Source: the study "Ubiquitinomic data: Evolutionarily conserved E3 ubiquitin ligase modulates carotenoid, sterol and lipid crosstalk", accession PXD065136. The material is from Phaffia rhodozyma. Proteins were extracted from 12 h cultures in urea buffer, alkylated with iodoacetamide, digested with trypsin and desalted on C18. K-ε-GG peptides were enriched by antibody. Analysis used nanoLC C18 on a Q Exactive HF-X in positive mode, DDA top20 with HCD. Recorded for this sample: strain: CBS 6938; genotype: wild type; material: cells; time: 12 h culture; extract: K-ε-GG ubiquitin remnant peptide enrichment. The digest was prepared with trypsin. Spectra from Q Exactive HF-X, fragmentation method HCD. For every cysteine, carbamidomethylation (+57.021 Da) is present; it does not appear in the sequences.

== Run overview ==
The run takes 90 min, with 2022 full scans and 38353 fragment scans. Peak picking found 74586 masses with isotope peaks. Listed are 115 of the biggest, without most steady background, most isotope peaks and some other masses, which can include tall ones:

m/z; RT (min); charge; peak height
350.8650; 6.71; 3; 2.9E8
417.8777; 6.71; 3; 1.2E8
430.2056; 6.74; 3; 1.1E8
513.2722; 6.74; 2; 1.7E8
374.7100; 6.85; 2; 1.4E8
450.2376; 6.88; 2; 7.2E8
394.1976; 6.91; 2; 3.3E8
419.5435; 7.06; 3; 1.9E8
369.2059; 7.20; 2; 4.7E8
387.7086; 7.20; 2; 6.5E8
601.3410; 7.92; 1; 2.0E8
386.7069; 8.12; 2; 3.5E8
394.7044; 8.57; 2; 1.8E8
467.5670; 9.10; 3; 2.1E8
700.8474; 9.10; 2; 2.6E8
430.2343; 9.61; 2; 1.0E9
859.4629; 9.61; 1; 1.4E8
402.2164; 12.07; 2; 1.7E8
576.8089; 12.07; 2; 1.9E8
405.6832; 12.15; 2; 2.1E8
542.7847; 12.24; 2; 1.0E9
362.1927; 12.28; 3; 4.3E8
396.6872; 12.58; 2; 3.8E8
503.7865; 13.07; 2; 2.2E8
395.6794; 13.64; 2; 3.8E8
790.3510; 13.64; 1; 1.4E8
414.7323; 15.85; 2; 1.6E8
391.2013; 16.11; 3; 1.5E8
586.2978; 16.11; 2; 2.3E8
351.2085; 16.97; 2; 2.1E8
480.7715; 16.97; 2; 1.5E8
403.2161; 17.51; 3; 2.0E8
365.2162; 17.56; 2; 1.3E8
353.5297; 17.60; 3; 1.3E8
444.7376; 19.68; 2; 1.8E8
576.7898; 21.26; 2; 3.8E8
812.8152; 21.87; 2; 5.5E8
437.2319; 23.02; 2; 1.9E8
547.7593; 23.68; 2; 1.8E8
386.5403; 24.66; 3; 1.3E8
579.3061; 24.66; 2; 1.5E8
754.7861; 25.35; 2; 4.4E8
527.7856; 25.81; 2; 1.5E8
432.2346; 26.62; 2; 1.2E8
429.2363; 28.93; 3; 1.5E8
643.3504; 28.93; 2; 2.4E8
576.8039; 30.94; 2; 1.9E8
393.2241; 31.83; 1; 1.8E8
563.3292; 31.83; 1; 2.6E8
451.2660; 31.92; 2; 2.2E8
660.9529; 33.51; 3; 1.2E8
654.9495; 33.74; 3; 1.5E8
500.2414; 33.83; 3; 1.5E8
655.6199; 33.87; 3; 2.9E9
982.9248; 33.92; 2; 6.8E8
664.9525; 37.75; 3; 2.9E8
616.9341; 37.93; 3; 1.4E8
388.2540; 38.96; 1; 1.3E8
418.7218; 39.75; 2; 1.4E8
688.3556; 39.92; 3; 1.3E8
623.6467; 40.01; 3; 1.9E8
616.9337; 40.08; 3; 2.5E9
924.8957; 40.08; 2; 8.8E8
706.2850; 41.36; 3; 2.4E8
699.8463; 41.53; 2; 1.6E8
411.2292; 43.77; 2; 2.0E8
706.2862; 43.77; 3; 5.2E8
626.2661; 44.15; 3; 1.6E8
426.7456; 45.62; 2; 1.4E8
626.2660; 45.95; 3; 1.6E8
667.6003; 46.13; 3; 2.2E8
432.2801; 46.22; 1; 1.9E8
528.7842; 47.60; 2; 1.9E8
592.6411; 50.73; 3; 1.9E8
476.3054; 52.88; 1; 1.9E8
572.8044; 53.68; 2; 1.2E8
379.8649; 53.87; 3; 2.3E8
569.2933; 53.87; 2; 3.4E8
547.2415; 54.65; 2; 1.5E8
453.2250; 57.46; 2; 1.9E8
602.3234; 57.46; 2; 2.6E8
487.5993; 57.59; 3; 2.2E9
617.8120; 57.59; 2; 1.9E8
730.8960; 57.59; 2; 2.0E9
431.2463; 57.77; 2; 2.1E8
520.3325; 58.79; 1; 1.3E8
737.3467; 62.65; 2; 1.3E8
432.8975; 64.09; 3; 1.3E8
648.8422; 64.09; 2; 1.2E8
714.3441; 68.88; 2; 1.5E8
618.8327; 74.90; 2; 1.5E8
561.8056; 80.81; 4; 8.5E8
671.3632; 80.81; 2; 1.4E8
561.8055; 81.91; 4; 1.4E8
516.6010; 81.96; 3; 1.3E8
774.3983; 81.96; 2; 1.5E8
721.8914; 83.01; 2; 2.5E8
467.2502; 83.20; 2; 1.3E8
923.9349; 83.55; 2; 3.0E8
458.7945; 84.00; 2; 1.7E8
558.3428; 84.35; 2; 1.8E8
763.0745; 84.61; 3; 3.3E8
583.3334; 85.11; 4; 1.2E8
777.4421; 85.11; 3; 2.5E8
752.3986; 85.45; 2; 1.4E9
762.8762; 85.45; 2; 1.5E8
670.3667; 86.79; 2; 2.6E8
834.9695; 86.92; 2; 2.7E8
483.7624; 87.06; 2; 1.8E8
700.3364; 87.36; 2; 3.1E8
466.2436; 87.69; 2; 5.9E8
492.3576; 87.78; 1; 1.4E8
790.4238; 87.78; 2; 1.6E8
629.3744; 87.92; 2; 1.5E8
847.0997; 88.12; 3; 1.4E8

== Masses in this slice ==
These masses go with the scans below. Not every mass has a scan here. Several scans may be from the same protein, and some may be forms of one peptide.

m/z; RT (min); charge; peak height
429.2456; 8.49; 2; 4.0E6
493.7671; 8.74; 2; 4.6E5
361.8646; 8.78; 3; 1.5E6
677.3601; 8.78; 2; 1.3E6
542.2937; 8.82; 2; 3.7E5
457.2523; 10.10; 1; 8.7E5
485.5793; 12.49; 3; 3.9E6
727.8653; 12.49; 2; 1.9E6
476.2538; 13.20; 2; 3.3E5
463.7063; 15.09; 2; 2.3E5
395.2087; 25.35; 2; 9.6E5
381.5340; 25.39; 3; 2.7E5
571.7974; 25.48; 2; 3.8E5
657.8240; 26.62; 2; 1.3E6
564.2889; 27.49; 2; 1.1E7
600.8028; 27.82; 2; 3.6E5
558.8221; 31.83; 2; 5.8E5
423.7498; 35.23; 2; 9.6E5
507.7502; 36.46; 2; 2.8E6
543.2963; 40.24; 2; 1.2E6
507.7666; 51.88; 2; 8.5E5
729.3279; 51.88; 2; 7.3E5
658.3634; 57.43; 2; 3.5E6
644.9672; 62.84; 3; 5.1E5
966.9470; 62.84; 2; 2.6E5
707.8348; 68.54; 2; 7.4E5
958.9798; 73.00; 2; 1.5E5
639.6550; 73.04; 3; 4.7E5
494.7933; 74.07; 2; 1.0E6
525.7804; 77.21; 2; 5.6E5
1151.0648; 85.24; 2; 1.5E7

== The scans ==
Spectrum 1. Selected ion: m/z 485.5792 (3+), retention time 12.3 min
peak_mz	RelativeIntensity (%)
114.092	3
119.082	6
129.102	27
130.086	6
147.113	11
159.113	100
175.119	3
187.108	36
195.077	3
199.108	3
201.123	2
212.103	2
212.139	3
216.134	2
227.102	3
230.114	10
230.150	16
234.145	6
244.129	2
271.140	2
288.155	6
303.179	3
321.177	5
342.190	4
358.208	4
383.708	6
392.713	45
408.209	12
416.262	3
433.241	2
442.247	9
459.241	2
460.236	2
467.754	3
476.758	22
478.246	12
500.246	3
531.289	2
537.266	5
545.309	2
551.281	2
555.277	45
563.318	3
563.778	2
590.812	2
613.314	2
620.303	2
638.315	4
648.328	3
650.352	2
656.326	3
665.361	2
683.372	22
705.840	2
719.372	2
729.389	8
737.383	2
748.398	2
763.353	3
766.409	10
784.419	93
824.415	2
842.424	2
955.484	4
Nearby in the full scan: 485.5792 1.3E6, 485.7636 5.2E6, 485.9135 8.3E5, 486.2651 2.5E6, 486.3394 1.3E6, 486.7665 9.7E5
Fragment ions: 147.113 = y1+ +K; 358.208 = y3+ +PN; 729.389 = y7+; 955.484 = y9+ +PE; 478.246 = y9++; 563.778 = y11++ +GN; 613.314 = y12++ +V; 230.114 = b2+ +TQ; 500.246 = b5+ +VGN; 129.102 = y1-H2O+; 130.086 = y1-NH3+; 244.129 = y2-NH3+; 212.103 = b2-H2O+
Call: TQVGNPEGADKPNK (prob. 90%)
Protein: Fructose-bisphosphate aldolase (A0A0F7SJ72, Phaffia rhodozyma)
Probable co-eluting peptide: SVTKFSSSK, charge 2, m/z 485.76; its peaks: 187.108 = b2+; 234.145 = y2+; 288.155 = b3+; 321.177 = y3+; 408.209 = y4+; 555.277 = y5+; 563.318 = b5+; 650.352 = b6+; 683.372 = y6+; 737.383 = b7+; 784.419 = y7+; 824.415 = b8+

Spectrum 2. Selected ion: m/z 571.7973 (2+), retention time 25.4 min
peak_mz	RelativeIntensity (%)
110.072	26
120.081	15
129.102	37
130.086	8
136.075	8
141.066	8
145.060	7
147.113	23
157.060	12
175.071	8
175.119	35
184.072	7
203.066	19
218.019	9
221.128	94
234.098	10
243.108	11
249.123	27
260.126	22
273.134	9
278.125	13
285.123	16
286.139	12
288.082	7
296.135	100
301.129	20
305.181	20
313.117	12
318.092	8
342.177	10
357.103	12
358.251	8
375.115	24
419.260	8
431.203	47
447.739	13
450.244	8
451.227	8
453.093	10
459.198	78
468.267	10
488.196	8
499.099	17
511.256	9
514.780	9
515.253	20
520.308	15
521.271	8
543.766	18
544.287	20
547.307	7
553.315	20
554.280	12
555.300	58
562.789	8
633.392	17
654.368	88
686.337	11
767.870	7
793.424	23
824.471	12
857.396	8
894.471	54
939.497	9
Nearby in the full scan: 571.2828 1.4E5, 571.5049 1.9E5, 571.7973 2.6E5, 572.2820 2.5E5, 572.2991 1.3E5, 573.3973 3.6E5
Fragment ions: 147.113 = y1+ +K; 419.260 = y4+ +GSK; 520.308 = y5+ +T; 633.392 = y6+ +L; 793.424 = y7+ +C; 894.471 = y8+ +T; 447.739 = y8++; 521.271 = y9++ +F; 249.123 = b2+ +TF; 129.102 = y1-H2O+; 130.086 = y1-NH3+; 221.128 = a2+; 562.789 = p-H2O++; 120.081 = F immonium
Call: TFTCLTGSKK (prob. 99%)
Protein: Glucosidase 2 subunit beta (A0A0F7SVF7, Phaffia rhodozyma)

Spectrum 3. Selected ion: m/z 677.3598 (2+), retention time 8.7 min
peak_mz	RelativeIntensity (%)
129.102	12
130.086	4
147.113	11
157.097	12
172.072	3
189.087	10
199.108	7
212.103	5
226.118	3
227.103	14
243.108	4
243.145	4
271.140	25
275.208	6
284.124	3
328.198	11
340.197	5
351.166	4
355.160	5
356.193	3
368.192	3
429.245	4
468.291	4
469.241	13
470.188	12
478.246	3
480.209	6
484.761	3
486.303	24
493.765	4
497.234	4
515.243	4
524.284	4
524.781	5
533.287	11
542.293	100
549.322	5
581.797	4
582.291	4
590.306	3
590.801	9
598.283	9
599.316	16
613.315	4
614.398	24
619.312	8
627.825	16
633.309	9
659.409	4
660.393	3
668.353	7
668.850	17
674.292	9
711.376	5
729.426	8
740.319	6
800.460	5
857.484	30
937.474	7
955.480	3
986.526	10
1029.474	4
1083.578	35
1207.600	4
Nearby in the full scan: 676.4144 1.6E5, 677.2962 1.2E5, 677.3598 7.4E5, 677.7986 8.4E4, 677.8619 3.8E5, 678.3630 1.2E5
Fragment ions: 147.113 = y1+ +K; 275.208 = y2+ +K; 486.303 = y4+ +PN; 614.398 = y5+ +K; 729.426 = y6+ +D; 800.460 = y7+ +A; 857.484 = y8+ +G; 429.245 = y8++; 986.526 = y9+ +E; 493.765 = y9++; 1083.578 = y10+ +P; 542.293 = y10++; 599.316 = y11++ +N; 627.825 = y12++ +G; 157.097 = b2+ +VG; 271.140 = b3+ +N; 368.192 = b4+ +P; 497.234 = b5+ +E; 740.319 = b8+ +GAD; 1207.600 = b12+; 130.086 = y1-NH3+; 468.291 = y4-H2O+; 484.761 = y9-H2O++; 533.287 = y10-H2O++; 590.306 = y11-H2O++; 590.801 = y11-NH3++; 619.312 = y12-NH3++; 351.166 = b4-NH3+; 480.209 = b5-NH3+; 129.102 = a2+; 243.145 = a3+; 340.197 = a4+; 469.241 = a5+; 668.353 = p-H2O++; 668.850 = p-NH3++; 172.072 = int. GN; 199.108 = int. PE-CO; 212.103 = int. NP; 227.103 = int. PE; 284.124 = int. PEG; 355.160 = int. PEGA; 470.188 = int. PEGAD; 598.283 = int. PEGADK
Call: VGNPEGADKPNKK (prob. 99%)
Protein: Fructose-bisphosphate aldolase (A0A0F7SJ72, Phaffia rhodozyma)

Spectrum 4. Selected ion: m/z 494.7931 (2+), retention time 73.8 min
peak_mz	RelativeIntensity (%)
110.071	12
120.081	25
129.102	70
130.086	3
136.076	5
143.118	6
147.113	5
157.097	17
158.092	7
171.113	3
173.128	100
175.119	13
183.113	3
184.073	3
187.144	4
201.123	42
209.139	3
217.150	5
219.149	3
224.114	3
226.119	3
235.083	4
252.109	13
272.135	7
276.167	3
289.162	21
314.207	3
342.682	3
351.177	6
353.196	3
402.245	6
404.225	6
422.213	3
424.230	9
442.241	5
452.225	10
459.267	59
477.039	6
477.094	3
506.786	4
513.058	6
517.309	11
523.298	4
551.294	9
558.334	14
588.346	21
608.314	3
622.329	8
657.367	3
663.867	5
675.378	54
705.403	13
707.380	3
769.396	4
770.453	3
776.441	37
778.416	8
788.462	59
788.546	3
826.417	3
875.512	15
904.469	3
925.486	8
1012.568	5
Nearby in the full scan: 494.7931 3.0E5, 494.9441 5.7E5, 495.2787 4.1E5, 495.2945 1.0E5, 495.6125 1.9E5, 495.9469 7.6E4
Fragment ions: 175.119 = y1+ +R; 276.167 = y2+ +T; 404.225 = y3+ +Q; 517.309 = y4+ +L; 588.346 = y5+ +A; 675.378 = y6+ +S; 788.462 = y7+ +L; 201.123 = b2+ +SI; 314.207 = b3+ +L; 158.092 = y1-NH3+; 657.367 = y6-H2O+; 770.453 = y7-H2O+; 183.113 = b2-H2O+; 173.128 = a2+
Call: SILSALQTR (prob. 99%)
Protein: Glucosidase 2 subunit beta (A0A0F7SVF7, Phaffia rhodozyma)
Probable co-eluting peptide: GVSINHVAFVGIGGR, charge 3, m/z 494.94; its peaks: 157.097 = b2+; 289.162 = y3+; 402.245 = y4+; 459.267 = y5+; 558.334 = y6+; 608.314 = b6+; 705.403 = y7+; 707.380 = b7+; 776.441 = y8+; 778.416 = b8+; 875.512 = y9+; 925.486 = b9+; 1012.568 = y10+

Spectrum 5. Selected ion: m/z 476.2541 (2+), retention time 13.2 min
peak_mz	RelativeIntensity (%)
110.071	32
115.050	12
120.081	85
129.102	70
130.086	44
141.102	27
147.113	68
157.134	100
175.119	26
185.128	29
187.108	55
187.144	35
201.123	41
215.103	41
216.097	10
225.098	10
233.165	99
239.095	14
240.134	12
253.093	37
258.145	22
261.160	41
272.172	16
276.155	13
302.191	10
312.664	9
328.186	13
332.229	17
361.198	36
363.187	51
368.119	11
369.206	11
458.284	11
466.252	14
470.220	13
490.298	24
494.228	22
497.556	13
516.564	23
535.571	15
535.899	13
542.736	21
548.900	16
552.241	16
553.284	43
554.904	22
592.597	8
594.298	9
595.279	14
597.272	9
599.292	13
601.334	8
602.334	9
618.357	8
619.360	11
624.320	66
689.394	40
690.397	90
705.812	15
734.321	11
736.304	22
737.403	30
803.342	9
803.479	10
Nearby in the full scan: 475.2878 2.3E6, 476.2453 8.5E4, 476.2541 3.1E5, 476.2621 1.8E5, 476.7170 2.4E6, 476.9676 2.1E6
Fragment ions: 175.119 = y1+ +R; 272.172 = y2+ +P; 466.252 = y4+ +GH; 553.284 = y5+ +S; 624.320 = y6+ +A; 312.664 = y6++; 737.403 = y7+ +I; 369.206 = y7++; 215.103 = b2+ +DV; 328.186 = b3+ +I; 187.108 = a2+; 216.097 = int. ASG; 110.071 = H immonium
Call: DVIASGHPR (prob. 99%)
Protein: Dihydroorotase (A0A0F7SGR8, Phaffia rhodozyma)

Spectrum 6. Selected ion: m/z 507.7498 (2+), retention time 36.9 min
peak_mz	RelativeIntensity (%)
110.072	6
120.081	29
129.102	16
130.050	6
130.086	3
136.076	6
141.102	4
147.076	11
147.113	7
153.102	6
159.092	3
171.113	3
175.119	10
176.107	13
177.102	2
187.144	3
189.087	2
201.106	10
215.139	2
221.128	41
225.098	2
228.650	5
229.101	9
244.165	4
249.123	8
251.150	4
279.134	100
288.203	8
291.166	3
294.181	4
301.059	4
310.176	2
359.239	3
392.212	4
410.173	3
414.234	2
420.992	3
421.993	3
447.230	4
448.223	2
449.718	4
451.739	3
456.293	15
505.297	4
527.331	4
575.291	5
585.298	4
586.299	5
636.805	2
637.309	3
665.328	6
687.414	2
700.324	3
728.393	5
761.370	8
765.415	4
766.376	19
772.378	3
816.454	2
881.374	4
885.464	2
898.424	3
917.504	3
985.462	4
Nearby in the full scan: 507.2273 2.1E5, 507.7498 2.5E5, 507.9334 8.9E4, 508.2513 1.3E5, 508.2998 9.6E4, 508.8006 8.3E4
Compared with scan 2, the neutral mass is about 128.09 Da lighter. Shared peaks include that scan's b2+ and y1+. Moved by the same mass: scan 2's y4+ to 291.166 (y3+ here), y5+ to 392.212 (y4+ here), y6+ to 505.297 (y5+ here), y7+ to 665.328 (y6+ here), y8+ to 766.376 (y7+ here).
Fragment ions: 147.113 = y1+ +K; 291.166 = y3+ +GS; 392.212 = y4+ +T; 505.297 = y5+ +L; 665.328 = y6+ +C; 766.376 = y7+ +T; 249.123 = b2+ +TF; 129.102 = y1-H2O+; 130.086 = y1-NH3+; 448.223 = y8-H2O++; 221.128 = a2+; 120.081 = F immonium
Call: TFTCLTGSK (prob. 99%)
Protein: Glucosidase 2 subunit beta (A0A0F7SVF7, Phaffia rhodozyma)
Probable co-eluting peptide: FTSTVSHWQASNR, charge 3, m/z 507.58; its peaks: 175.119 = y1+; 447.230 = y4+; 575.291 = y5+; 761.370 = y6+; 898.424 = y7+; 985.462 = y8+

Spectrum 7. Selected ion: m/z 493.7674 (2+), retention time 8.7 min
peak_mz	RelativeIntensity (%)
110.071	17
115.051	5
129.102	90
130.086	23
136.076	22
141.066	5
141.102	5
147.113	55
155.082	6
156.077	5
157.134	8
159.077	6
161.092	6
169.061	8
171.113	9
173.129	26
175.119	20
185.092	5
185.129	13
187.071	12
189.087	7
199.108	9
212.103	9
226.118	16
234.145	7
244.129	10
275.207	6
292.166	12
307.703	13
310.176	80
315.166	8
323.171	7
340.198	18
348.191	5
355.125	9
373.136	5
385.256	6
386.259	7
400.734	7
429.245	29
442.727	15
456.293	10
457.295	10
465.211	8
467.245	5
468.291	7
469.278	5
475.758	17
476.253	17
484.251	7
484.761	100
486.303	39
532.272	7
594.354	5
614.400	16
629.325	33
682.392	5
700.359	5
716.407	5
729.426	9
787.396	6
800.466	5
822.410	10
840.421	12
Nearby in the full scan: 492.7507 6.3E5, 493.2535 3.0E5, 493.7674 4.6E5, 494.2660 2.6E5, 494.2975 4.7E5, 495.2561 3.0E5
Relative to scan 3, the neutral mass is about 367.18 Da lighter. Shared peaks include that scan's y1+, y2+, y4+, y5+, y6+, y7+ and y8++. Moved by the same mass: that scan's b8+ to 373.136 (b4+ here), b12+ to 840.421 (b8+ here).
Fragment ions: 147.113 = y1+ +K; 275.207 = y2+ +K; 486.303 = y4+ +PN; 614.400 = y5+ +K; 307.703 = y5++; 729.426 = y6+ +D; 800.466 = y7+ +A; 400.734 = y7++; 429.245 = y8++ +G; 187.071 = b2+ +EG; 373.136 = b4+ +AD; 840.421 = b8+; 129.102 = y1-H2O+; 130.086 = y1-NH3+; 468.291 = y4-H2O+; 469.278 = y4-NH3+; 169.061 = b2-H2O+; 355.125 = b4-H2O+; 822.410 = b8-H2O+; 159.077 = a2+; 484.761 = p-H2O++; 315.166 = int. ADK; 340.198 = int. KPN
Call: EGADKPNKK (prob. 99%)
Protein: Fructose-bisphosphate aldolase (A0A0F7SJ72, Phaffia rhodozyma)

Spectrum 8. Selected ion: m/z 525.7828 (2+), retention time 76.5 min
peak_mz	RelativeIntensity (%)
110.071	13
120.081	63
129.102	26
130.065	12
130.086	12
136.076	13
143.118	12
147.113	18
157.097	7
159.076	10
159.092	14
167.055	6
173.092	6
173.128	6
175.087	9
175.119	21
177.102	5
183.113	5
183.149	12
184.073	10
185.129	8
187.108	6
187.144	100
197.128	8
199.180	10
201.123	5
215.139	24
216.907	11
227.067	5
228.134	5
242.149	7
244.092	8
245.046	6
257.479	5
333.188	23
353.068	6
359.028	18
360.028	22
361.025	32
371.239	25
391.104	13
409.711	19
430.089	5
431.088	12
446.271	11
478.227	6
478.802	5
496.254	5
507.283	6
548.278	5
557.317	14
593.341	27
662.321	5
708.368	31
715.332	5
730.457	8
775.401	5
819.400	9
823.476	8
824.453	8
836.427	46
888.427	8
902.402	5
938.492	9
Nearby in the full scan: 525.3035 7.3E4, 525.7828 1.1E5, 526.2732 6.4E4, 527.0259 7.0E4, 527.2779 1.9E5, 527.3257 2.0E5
Fragment ions: 175.119 = y1+ +R; 333.188 = y3+ +TG; 446.271 = y4+ +I; 593.341 = y5+ +F; 708.368 = y6+ +D; 836.427 = y7+ +Q; 215.139 = b2+ +TL; 819.400 = y7-NH3+; 409.711 = y7-H2O++; 197.128 = b2-H2O+; 187.144 = a2+; 159.076 = int. TG; 242.149 = int. LQ; 244.092 = int. QD; 120.081 = F immonium
Call: TLQDFITGR (prob. 99%)
Protein: Transcriptional coactivator Hfi1/Transcriptional adapter 1 (A0A0F7SIE5, Phaffia rhodozyma)

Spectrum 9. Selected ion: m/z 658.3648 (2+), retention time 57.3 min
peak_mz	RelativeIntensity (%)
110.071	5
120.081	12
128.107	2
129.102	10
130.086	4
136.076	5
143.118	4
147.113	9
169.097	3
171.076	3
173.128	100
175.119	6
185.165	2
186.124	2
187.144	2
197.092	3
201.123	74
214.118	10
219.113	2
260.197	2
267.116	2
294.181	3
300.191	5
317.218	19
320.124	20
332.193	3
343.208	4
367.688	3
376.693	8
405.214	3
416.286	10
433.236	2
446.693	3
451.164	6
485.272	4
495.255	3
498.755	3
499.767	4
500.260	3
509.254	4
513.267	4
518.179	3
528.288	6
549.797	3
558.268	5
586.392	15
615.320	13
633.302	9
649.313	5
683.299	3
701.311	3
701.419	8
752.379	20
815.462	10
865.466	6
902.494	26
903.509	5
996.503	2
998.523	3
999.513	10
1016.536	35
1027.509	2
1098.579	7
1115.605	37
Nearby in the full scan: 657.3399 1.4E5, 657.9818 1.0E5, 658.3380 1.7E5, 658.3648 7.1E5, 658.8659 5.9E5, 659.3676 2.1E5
Fragment ions: 147.113 = y1+ +K; 260.197 = y2+ +L; 317.218 = y3+ +G; 416.286 = y4+ +V; 586.392 = y6+ +GL; 701.419 = y7+ +D; 815.462 = y8+ +N; 902.494 = y9+ +S; 1016.536 = y10+ +N; 1115.605 = y11+ +V; 201.123 = b2+ +TV; 300.191 = b3+ +V; 999.513 = b10+; 129.102 = y1-H2O+; 130.086 = y1-NH3+; 998.523 = y10-H2O+; 499.767 = y10-H2O++; 500.260 = y10-NH3++; 1098.579 = y11-NH3+; 549.797 = y11-NH3++; 173.128 = a2+; 186.124 = int. VN-CO; 214.118 = int. VN
Call: TVVNSNDGLVGLK (prob. 99%)
Protein: Protein ife-isoform a (A0A0F7SXM5, Phaffia rhodozyma)

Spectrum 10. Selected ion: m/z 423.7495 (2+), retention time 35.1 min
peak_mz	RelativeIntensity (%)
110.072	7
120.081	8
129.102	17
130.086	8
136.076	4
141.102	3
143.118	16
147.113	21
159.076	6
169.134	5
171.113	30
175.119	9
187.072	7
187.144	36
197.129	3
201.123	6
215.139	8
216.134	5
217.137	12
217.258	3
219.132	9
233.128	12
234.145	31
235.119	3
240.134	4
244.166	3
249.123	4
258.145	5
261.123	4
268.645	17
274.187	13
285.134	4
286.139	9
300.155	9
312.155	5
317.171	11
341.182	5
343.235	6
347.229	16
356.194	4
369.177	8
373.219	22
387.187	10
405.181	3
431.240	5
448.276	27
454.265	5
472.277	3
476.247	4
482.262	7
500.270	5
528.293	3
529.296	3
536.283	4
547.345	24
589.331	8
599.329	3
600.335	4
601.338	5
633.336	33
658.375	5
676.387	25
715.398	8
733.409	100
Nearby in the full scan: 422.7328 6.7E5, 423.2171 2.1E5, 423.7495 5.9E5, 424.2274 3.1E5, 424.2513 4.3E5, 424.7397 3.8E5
Fragment ions: 147.113 = y1+ +K; 234.145 = y2+ +S; 347.229 = y3+ +L; 448.276 = y4+ +T; 547.345 = y5+ +V; 676.387 = y6+ +E; 733.409 = y7+ +G; 171.113 = b2+ +LG; 300.155 = b3+ +E; 500.270 = b5+ +VT; 129.102 = y1-H2O+; 130.086 = y1-NH3+; 216.134 = y2-H2O+; 658.375 = y6-H2O+; 715.398 = y7-H2O+; 482.262 = b5-H2O+; 143.118 = a2+; 472.277 = a5+; 159.076 = int. GE-CO; 187.072 = int. GE; 187.144 = int. TL-CO; 197.129 = int. TL-H2O; 201.123 = int. VT; 215.139 = int. TL; 286.139 = int. GEV; 387.187 = int. GEVT
Call: LGEVTLSK (prob. 99%)
Protein: Fructose-bisphosphate aldolase (A0A0F7SJ72, Phaffia rhodozyma)

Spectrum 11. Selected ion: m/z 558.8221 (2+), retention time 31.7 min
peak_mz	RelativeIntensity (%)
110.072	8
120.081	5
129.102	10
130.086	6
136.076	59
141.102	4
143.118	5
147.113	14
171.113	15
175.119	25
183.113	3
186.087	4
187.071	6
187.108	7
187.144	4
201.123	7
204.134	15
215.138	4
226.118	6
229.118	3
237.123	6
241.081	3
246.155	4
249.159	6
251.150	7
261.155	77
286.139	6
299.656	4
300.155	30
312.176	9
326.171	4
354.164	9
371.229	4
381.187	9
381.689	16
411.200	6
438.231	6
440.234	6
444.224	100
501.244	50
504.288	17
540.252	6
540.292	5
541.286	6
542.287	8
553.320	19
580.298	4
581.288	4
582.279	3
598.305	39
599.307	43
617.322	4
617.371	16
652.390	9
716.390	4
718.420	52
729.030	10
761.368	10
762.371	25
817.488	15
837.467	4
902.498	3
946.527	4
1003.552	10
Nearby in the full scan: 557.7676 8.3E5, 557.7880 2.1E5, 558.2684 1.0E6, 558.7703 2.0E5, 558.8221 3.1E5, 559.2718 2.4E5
Relative to scan 10, this peptide measures about 270.15 Da heavier. Recurring here: scan 10's b2+ and b3+. Shifted by that mass: scan 10's y2+ to 504.288 (y3+ here), y3+ to 617.371 (y4+ here), y4+ to 718.420 (y5+ here), y5+ to 817.488 (y6+ here), y6+ to 946.527 (y7+ here).
Fragment ions: 175.119 = y1+ +R; 504.288 = y3+ +SK[GG]; 617.371 = y4+ +L; 718.420 = y5+ +T; 817.488 = y6+ +V; 946.527 = y7+ +E; 1003.552 = y8+ +G; 171.113 = b2+ +LG; 300.155 = b3+ +E; 143.118 = a2+; 286.139 = int. GEV
Call: LGEVTLSK[GG]R (prob. 99%)
Protein: Fructose-bisphosphate aldolase (A0A0F7SJ72, Phaffia rhodozyma)

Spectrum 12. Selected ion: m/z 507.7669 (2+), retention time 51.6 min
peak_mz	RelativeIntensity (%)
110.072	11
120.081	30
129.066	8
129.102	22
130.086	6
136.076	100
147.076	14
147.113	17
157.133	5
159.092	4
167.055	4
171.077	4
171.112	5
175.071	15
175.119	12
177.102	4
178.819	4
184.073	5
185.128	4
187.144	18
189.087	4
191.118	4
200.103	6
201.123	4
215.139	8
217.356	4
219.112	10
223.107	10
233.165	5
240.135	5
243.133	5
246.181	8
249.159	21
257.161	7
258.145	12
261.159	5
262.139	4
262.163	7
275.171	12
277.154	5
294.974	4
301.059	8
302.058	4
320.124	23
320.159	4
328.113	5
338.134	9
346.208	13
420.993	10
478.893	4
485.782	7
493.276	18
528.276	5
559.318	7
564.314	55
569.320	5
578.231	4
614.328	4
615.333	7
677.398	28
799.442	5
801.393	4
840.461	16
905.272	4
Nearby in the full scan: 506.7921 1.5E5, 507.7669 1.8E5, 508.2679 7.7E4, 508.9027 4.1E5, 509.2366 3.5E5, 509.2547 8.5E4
Fragment ions: 147.113 = y1+ +K; 275.171 = y2+ +Q; 346.208 = y3+ +A; 493.276 = y4+ +F; 564.314 = y5+ +A; 677.398 = y6+ +I; 840.461 = y7+ +Y; 175.071 = b2+ +SS; 338.134 = b3+ +Y; 129.102 = y1-H2O+; 130.086 = y1-NH3+; 257.161 = y2-H2O+; 258.145 = y2-NH3+; 320.124 = b3-H2O+; 147.076 = a2+; 157.133 = int. IA-CO; 185.128 = int. IA; 191.118 = int. AF-CO; 200.103 = int. AQ; 219.112 = int. AF; 249.159 = int. YI-CO; 277.154 = int. YI; 120.081 = F immonium; 136.076 = Y immonium
Call: SSYIAFAQK (prob. 99%)
Protein: Glucosidase 2 subunit beta (A0A0F7SVF7, Phaffia rhodozyma)

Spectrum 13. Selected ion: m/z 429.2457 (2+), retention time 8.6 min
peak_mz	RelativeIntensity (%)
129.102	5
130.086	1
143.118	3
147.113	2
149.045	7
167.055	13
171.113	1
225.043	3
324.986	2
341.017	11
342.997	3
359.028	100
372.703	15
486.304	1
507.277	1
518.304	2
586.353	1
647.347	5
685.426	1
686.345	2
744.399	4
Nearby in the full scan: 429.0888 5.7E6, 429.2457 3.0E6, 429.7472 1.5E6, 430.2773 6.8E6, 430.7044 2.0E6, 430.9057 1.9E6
Fragment ions: 147.113 = y1+ +K; 486.304 = y4+ +PNK; 129.102 = y1-H2O+; 130.086 = y1-NH3+
Call: GADKPNKK (prob. 70%)
Protein: Fructose-bisphosphate aldolase (A0A0F7SJ72, Phaffia rhodozyma), if the peptide is right

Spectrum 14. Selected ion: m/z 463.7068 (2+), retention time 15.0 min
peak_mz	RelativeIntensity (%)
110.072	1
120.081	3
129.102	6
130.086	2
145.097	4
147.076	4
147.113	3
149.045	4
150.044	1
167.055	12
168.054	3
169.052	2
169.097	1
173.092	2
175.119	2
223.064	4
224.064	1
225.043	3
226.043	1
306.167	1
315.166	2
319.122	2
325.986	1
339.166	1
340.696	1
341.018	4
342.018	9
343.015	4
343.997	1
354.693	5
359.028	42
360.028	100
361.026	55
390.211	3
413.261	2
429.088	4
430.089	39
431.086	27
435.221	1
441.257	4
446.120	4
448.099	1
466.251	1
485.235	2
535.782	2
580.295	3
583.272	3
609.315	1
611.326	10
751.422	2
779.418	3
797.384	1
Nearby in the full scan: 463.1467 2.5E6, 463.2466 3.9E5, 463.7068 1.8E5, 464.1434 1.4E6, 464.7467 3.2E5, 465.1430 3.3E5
Fragment ions: 175.119 = y1+ +R; 466.251 = y4+ +GPH; 580.295 = y5+ +N; 319.122 = a2+; 110.072 = H immonium
Call: CWNGPHR (prob. 90%)
Protein: Glucosidase 2 subunit beta (A0A0F7SVF7, Phaffia rhodozyma)

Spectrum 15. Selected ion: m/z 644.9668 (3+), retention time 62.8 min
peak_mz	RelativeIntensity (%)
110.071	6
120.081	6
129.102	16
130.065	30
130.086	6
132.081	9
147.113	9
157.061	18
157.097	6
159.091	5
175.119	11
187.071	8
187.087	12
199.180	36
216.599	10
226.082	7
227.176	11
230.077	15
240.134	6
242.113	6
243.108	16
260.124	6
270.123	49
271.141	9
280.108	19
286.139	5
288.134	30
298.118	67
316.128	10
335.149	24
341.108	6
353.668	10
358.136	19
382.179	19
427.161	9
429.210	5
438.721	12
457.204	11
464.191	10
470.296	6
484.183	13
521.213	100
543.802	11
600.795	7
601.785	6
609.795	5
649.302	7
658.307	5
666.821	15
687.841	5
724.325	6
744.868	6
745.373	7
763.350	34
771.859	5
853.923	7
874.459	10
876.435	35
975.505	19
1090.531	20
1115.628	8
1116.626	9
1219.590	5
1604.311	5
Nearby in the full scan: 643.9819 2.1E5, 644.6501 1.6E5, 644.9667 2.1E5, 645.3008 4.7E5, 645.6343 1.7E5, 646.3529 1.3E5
Fragment ions: 175.119 = y1+ +R; 335.149 = y2+ +C; 464.191 = y3+ +E; 521.213 = y4+ +G; 763.350 = y5+ +K[GG]; 382.179 = y5++; 876.435 = y6+ +L; 438.721 = y6++; 975.505 = y7+ +V; 1090.531 = y8+ +D; 609.795 = y9++ +Q; 666.821 = y10++ +N; 744.868 = y12++ +GV; 316.128 = b2+ +EW; 600.795 = y9-H2O++; 658.307 = y10-NH3++; 298.118 = b2-H2O+; 427.161 = b3-H2O+; 484.183 = b4-H2O+; 288.134 = a2+; 129.102 = int. GV-CO; 157.097 = int. GV; 187.071 = int. EG; 243.108 = int. NQ; 271.141 = int. GVN; 286.139 = int. EGV; 358.136 = int. NQD; 429.210 = int. K[GG]GE; 457.204 = int. VNQD; 159.091 = W immonium; 745.373 = y12++ M+1
Call: EWEGVNQDVLK[GG]GECR (prob. 99%)
Protein: sn-1-specific diacylglycerol lipase (A0A0F7SJH7, Phaffia rhodozyma)

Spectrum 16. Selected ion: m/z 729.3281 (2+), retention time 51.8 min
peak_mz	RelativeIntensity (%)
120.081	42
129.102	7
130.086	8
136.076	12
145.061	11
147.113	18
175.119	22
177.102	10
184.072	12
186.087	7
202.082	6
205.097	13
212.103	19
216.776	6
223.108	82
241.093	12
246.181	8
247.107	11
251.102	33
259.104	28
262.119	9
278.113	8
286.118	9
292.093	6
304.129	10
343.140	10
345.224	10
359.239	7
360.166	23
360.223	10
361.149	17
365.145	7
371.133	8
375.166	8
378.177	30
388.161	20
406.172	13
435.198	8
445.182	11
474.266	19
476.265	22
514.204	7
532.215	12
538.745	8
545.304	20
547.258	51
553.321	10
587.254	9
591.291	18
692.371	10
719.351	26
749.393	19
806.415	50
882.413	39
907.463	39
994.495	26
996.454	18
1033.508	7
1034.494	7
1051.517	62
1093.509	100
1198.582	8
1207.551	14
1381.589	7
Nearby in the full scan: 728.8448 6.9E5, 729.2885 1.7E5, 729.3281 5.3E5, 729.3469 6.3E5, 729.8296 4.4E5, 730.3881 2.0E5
Fragment ions: 175.119 = y1+ +R; 345.224 = y3+ +AV; 476.265 = y4+ +M; 591.291 = y5+ +D; 719.351 = y6+ +Q; 882.413 = y7+ +Y; 996.454 = y8+ +N; 1093.509 = y9+ +P; 547.258 = y9++; 1207.551 = y10+ +N; 251.102 = b2+ +SY; 365.145 = b3+ +N; 538.745 = y9-NH3++; 223.108 = a2+; 375.166 = int. YNP; 136.076 = Y immonium
Call: SYNPNYQDMAVR (prob. 99%)
Protein: Glucosidase 2 subunit beta (A0A0F7SVF7, Phaffia rhodozyma)
Probable co-eluting peptide: GSGGFGSTGGFANNVK, charge 2, m/z 728.85; its peaks: 145.061 = b2+; 147.113 = y1+; 202.082 = b3+; 246.181 = y2+; 259.104 = b4+; 360.223 = y3+; 406.172 = b5+; 474.266 = y4+; 545.304 = y5+; 692.371 = y6+; 749.393 = y7+; 806.415 = y8+; 907.463 = y9+; 994.495 = y10+; 1051.517 = y11+; 1198.582 = y12+

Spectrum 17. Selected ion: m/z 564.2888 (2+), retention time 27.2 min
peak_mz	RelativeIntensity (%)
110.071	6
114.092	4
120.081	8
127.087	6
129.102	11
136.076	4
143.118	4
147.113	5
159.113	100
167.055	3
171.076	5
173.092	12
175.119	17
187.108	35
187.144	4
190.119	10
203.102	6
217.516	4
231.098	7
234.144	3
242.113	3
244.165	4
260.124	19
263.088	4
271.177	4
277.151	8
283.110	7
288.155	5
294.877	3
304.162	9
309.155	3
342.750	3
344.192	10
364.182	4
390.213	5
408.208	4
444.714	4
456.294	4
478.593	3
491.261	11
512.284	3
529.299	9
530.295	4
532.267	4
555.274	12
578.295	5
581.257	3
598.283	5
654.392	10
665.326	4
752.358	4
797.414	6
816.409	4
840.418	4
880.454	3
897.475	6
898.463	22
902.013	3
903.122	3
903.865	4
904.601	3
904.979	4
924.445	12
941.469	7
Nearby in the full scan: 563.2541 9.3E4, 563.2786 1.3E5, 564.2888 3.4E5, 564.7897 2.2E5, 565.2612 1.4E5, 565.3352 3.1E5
Fragment ions: 175.119 = y1+ +R; 456.294 = y4+ +PAI; 654.392 = y6+ +PT; 897.475 = y8+ +EN; 231.098 = b2+ +TE; 271.177 = y2-NH3+; 880.454 = y8-NH3+; 203.102 = a2+
Call: TEENPTPAIR (prob. 65%)
Protein: Uncharacterized protein (A0A0F7SMU9, Phaffia rhodozyma), if the peptide is right

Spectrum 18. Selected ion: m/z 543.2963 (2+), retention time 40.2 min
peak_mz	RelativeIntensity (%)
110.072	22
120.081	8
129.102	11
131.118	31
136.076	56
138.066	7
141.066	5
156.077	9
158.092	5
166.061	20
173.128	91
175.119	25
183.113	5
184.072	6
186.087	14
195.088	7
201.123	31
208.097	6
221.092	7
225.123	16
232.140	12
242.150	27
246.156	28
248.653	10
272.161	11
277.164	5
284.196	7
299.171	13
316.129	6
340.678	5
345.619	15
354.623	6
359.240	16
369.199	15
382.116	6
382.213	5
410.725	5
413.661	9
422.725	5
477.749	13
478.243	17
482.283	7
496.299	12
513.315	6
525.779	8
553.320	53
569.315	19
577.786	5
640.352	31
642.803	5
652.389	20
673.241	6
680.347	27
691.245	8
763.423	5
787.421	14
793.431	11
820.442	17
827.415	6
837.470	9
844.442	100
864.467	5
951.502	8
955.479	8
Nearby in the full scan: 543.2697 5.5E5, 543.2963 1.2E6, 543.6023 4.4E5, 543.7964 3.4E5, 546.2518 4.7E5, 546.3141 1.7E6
Fragment ions: 175.119 = y1+ +R; 232.140 = y2+ +G; 369.199 = y3+ +H; 482.283 = y4+ +L; 569.315 = y5+ +S; 640.352 = y6+ +A; 787.421 = y7+ +F; 844.442 = y8+ +G; 422.725 = y8++; 242.150 = b2+ +LQ; 299.171 = b3+ +G; 158.092 = y1-NH3+; 827.415 = y8-NH3+; 955.479 = y9-NH3+; 477.749 = y9-H2O++; 478.243 = y9-NH3++; 225.123 = b2-NH3+; 272.161 = int. ASL; 110.072 = H immonium; 120.081 = F immonium
Call: LQGFASLHGR (prob. 99%)
Protein: Dihydroorotase (A0A0F7SGR8, Phaffia rhodozyma)

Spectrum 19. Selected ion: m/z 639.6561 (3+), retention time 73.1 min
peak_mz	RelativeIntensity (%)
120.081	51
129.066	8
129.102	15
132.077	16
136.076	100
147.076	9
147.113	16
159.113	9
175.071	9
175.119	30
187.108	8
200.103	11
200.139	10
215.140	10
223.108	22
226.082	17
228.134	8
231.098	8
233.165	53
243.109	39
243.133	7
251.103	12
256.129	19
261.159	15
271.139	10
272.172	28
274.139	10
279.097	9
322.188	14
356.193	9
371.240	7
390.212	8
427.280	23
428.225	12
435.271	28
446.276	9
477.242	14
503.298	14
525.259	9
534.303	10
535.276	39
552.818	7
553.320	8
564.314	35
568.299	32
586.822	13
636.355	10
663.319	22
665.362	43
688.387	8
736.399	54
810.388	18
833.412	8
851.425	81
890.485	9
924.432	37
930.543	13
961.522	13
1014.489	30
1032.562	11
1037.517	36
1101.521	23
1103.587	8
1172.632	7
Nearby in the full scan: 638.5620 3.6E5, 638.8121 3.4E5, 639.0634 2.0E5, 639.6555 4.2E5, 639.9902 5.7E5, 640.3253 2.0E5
Fragment ions: 175.119 = y1+ +R; 322.188 = y2+ +F; 435.271 = y3+ +I; 564.314 = y4+ +E; 665.362 = y5+ +T; 736.399 = y6+ +A; 851.425 = y7+ +D; 1014.489 = y8+ +Y; 1101.521 = y9+ +S; 261.159 = b2+ +IF; 503.298 = b3+ +K[GG]; 833.412 = y7-H2O+; 525.259 = b8-NH3++; 233.165 = a2+; 215.140 = int. EI-CO; 223.108 = int. SY-CO; 231.098 = int. TE; 243.133 = int. EI; 251.103 = int. SY; 279.097 = int. YD; 390.212 = int. FK[GG]; 428.225 = int. K[GG]GQ; 120.081 = F immonium; 136.076 = Y immonium
Call: IFK[GG]GQQSYDATEIFR (prob. 99%)
Protein: ER vesicle integral membrane protein involved in establishing cell polarity, signaling and protein degradation (A0A0F7SQH8, Phaffia rhodozyma)
Probable co-eluting peptide: NQLNFWTNSR, charge 2, m/z 640.31; its peaks: 243.109 = b2+; 356.193 = b3+; 477.242 = y4+; 663.319 = y5+; 810.388 = y6+; 924.432 = y7+; 1037.517 = y8+

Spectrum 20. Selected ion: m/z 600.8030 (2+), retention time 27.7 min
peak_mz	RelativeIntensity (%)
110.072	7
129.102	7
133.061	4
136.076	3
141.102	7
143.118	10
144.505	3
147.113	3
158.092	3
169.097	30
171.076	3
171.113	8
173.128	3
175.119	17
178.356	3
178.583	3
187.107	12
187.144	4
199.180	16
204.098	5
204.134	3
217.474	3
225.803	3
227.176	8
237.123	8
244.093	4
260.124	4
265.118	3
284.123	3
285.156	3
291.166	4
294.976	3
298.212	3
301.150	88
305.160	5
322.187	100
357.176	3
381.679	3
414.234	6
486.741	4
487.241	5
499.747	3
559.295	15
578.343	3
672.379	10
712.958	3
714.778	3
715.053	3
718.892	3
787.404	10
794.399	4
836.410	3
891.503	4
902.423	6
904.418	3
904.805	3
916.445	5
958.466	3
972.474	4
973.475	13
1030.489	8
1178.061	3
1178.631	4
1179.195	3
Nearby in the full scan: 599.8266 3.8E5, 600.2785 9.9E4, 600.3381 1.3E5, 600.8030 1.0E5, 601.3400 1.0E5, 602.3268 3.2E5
Fragment ions: 175.119 = y1+ +R; 559.295 = y5+; 672.379 = y6+ +L; 787.404 = y7+ +D; 916.445 = y8+ +E; 1030.489 = y9+ +N; 171.113 = b2+ +VA; 285.156 = b3+ +N; 158.092 = y1-NH3+; 143.118 = a2+
Call: VANEDLGNVNR (prob. 99%)
Protein: Fructose-bisphosphate aldolase (A0A0F7SJ72, Phaffia rhodozyma)

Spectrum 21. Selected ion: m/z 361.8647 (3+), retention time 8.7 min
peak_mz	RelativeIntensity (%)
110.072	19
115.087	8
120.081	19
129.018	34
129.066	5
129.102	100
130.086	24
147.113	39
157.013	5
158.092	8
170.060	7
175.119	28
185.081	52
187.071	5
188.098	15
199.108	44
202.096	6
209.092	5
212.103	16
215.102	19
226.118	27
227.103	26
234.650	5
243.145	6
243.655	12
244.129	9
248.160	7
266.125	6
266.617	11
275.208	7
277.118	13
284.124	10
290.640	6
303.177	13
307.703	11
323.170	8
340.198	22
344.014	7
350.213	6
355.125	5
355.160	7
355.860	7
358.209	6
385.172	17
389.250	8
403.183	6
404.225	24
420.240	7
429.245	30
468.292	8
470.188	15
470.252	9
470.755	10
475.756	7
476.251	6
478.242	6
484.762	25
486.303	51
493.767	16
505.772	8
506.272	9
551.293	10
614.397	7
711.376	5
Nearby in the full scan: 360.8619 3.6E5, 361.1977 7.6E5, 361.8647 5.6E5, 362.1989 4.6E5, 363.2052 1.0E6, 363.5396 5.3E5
Compared with scan 7, the neutral mass is about 97.05 Da heavier. The peaks in common include scan 7's y1+, y2+, y4+, y5+, y5++ and y8++. Shifted by that mass: scan 7's b2+ to 284.124 (b3+ here), b4+ to 470.188 (b5+ here).
Fragment ions: 147.113 = y1+ +K; 275.208 = y2+ +K; 389.250 = y3+ +N; 486.303 = y4+ +P; 243.655 = y4++; 614.397 = y5+ +K; 307.703 = y5++; 429.245 = y8++ +GAD; 493.767 = y9++ +E; 227.103 = b2+ +PE; 284.124 = b3+ +G; 355.160 = b4+ +A; 470.188 = b5+ +D; 129.102 = y1-H2O+; 130.086 = y1-NH3+; 468.292 = y4-H2O+; 420.240 = y8-H2O++; 484.762 = y9-H2O++; 209.092 = b2-H2O+; 290.640 = b6-H2O++; 199.108 = a2+; 355.860 = p-H2O+++; 340.198 = int. KPN
Call: PEGADKPNKK (prob. 99%)
Protein: Fructose-bisphosphate aldolase (A0A0F7SJ72, Phaffia rhodozyma)

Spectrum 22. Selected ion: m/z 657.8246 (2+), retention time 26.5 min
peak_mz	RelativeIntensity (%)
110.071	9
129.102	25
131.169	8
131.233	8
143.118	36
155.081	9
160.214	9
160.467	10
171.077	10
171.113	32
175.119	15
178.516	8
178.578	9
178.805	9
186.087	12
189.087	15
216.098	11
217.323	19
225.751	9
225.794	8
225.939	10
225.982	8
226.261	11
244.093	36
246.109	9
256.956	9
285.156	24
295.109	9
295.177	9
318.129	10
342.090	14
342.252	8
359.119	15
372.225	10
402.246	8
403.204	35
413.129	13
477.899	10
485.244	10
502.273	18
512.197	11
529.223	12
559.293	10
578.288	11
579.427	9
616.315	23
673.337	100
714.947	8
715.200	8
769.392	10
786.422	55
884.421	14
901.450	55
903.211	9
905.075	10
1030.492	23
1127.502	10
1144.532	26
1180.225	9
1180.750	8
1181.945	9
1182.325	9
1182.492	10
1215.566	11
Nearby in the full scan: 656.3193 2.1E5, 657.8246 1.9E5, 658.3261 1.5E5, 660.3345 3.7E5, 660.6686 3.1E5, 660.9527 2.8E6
Relative to scan 20, the neutral mass is about 114.04 Da heavier. The peaks in common include scan 20's b2+ and b3+. Shifted by that mass: scan 20's y5+ to 673.337 (y6+ here), y6+ to 786.422 (y7+ here), y7+ to 901.450 (y8+ here), y8+ to 1030.492 (y9+ here), y9+ to 1144.532 (y10+ here).
Fragment ions: 403.204 = y3+ +NRN; 502.273 = y4+ +V; 616.315 = y5+ +N; 673.337 = y6+ +G; 786.422 = y7+ +L; 901.450 = y8+ +D; 1030.492 = y9+ +E; 1144.532 = y10+ +N; 1215.566 = y11+ +A; 171.113 = b2+ +VA; 285.156 = b3+ +N; 529.223 = b5+ +ED; 485.244 = y4-NH3+; 769.392 = y7-NH3+; 884.421 = y8-NH3+; 1127.502 = y10-NH3+; 512.197 = b5-NH3+; 143.118 = a2+; 186.087 = int. AN; 216.098 = int. NE-CO; 244.093 = int. NE; 359.119 = int. NED
Call: VANEDLGNVNRN (prob. 99%)
Protein: Fructose-bisphosphate aldolase (A0A0F7SJ72, Phaffia rhodozyma)

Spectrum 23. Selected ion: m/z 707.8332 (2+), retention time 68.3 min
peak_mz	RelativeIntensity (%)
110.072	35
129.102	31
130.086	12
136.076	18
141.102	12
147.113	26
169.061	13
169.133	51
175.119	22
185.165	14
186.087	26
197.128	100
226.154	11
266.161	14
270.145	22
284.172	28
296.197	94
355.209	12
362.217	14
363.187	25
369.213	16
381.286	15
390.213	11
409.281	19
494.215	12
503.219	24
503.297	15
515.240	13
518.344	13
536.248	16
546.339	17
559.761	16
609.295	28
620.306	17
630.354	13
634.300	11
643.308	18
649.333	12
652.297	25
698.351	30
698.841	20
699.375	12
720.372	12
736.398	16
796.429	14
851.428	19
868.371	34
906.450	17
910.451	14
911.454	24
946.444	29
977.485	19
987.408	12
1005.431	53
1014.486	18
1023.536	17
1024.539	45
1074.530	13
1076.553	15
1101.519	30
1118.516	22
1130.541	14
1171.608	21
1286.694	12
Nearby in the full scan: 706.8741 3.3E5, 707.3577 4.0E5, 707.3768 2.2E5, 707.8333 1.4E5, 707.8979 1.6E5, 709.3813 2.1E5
Relative to scan 19, the neutral mass is about 502.29 Da lighter. Shared peaks include scan 19's y1+, y6+, y7+, y8+ and y9+.
Fragment ions: 175.119 = y1+ +R; 736.398 = y6+; 851.428 = y7+ +D; 1014.486 = y8+ +Y; 1101.519 = y9+ +S; 186.087 = b2+ +GQ; 169.061 = b2-NH3+; 136.076 = Y immonium
Call: GQQSYDATEIFR (prob. 90%)
Protein: ER vesicle integral membrane protein involved in establishing cell polarity, signaling and protein degradation (A0A0F7SQH8, Phaffia rhodozyma)
Probable co-eluting peptide: KPIVAWAIGTCAK, charge 2, m/z 707.90; its peaks: 147.113 = y1+; 226.154 = b2+; 536.248 = y5+; 649.333 = y6+; 720.372 = y7+; 906.450 = y8+; 977.485 = y9+; 1076.553 = y10+; 1286.694 = y12+

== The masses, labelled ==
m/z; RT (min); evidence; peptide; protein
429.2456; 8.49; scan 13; GADKPNKK (uncertain); Fructose-bisphosphate aldolase (A0A0F7SJ72), if the peptide is right
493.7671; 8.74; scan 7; EGADKPNKK; Fructose-bisphosphate aldolase (A0A0F7SJ72)
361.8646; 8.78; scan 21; PEGADKPNKK; Fructose-bisphosphate aldolase (A0A0F7SJ72)
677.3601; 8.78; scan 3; VGNPEGADKPNKK; Fructose-bisphosphate aldolase (A0A0F7SJ72)
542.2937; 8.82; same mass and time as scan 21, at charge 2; PEGADKPNKK; Fructose-bisphosphate aldolase (A0A0F7SJ72)
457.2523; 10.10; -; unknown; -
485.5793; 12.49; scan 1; TQVGNPEGADKPNK; Fructose-bisphosphate aldolase (A0A0F7SJ72)
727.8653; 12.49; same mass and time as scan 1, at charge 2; TQVGNPEGADKPNK; Fructose-bisphosphate aldolase (A0A0F7SJ72)
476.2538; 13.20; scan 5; DVIASGHPR; Dihydroorotase (A0A0F7SGR8)
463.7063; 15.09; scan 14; CWNGPHR; Glucosidase 2 subunit beta (A0A0F7SVF7)
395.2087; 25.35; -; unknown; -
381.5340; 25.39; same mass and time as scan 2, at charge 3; TFTCLTGSKK; Glucosidase 2 subunit beta (A0A0F7SVF7)
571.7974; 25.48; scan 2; TFTCLTGSKK; Glucosidase 2 subunit beta (A0A0F7SVF7)
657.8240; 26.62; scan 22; VANEDLGNVNRN; Fructose-bisphosphate aldolase (A0A0F7SJ72)
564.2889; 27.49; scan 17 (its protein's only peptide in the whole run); TEENPTPAIR (uncertain); Uncharacterized protein (A0A0F7SMU9), if the peptide is right (rests on one peptide)
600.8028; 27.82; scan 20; VANEDLGNVNR; Fructose-bisphosphate aldolase (A0A0F7SJ72)
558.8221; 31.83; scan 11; LGEVTLSK[GG]R; Fructose-bisphosphate aldolase (A0A0F7SJ72)
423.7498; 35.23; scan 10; LGEVTLSK; Fructose-bisphosphate aldolase (A0A0F7SJ72)
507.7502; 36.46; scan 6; TFTCLTGSK; Glucosidase 2 subunit beta (A0A0F7SVF7)
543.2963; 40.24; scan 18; LQGFASLHGR; Dihydroorotase (A0A0F7SGR8)
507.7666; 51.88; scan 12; SSYIAFAQK; Glucosidase 2 subunit beta (A0A0F7SVF7)
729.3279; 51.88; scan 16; SYNPNYQDMAVR; Glucosidase 2 subunit beta (A0A0F7SVF7)
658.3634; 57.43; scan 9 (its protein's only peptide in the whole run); TVVNSNDGLVGLK; Protein ife-isoform a (A0A0F7SXM5) (rests on one peptide)
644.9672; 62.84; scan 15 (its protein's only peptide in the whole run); EWEGVNQDVLK[GG]GECR; sn-1-specific diacylglycerol lipase (A0A0F7SJH7) (rests on one peptide)
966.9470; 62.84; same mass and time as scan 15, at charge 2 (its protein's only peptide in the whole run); EWEGVNQDVLK[GG]GECR; sn-1-specific diacylglycerol lipase (A0A0F7SJH7) (rests on one peptide)
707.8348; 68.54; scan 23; GQQSYDATEIFR; ER vesicle integral membrane protein involved in establishing cell polarity, signaling and protein degradation (A0A0F7SQH8)
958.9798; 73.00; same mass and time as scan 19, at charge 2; IFK[GG]GQQSYDATEIFR; ER vesicle integral membrane protein involved in establishing cell polarity, signaling and protein degradation (A0A0F7SQH8)
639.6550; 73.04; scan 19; IFK[GG]GQQSYDATEIFR; ER vesicle integral membrane protein involved in establishing cell polarity, signaling and protein degradation (A0A0F7SQH8)
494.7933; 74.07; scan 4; SILSALQTR; Glucosidase 2 subunit beta (A0A0F7SVF7)
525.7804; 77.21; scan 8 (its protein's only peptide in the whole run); TLQDFITGR; Transcriptional coactivator Hfi1/Transcriptional adapter 1 (A0A0F7SIE5) (rests on one peptide)
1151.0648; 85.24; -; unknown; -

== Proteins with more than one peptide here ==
- Scans 1, 3, 7, 10, 11, 20, 21 and 22: 8 peptides of Fructose-bisphosphate aldolase (A0A0F7SJ72, Phaffia rhodozyma). These scans cover residues 314-328, 338-346 and 349-360 of its 360 residues. Scan 13 may belong here too.
- Scans 2, 4, 6, 12, 14 and 16: 6 peptides of Glucosidase 2 subunit beta (A0A0F7SVF7, Phaffia rhodozyma). These scans cover residues 47-56, 154-162, 220-228, 249-260 and 504-510 of its 584 residues.
- Scans 5 and 18: 2 peptides of Dihydroorotase (A0A0F7SGR8, Phaffia rhodozyma). These scans cover residues 229-237 and 288-297 of its 350 residues.
- Scans 19 and 23: 2 peptides of ER vesicle integral membrane protein involved in establishing cell polarity, signaling and protein degradation (A0A0F7SQH8, Phaffia rhodozyma). These scans cover residues 114-128 of its 163 residues.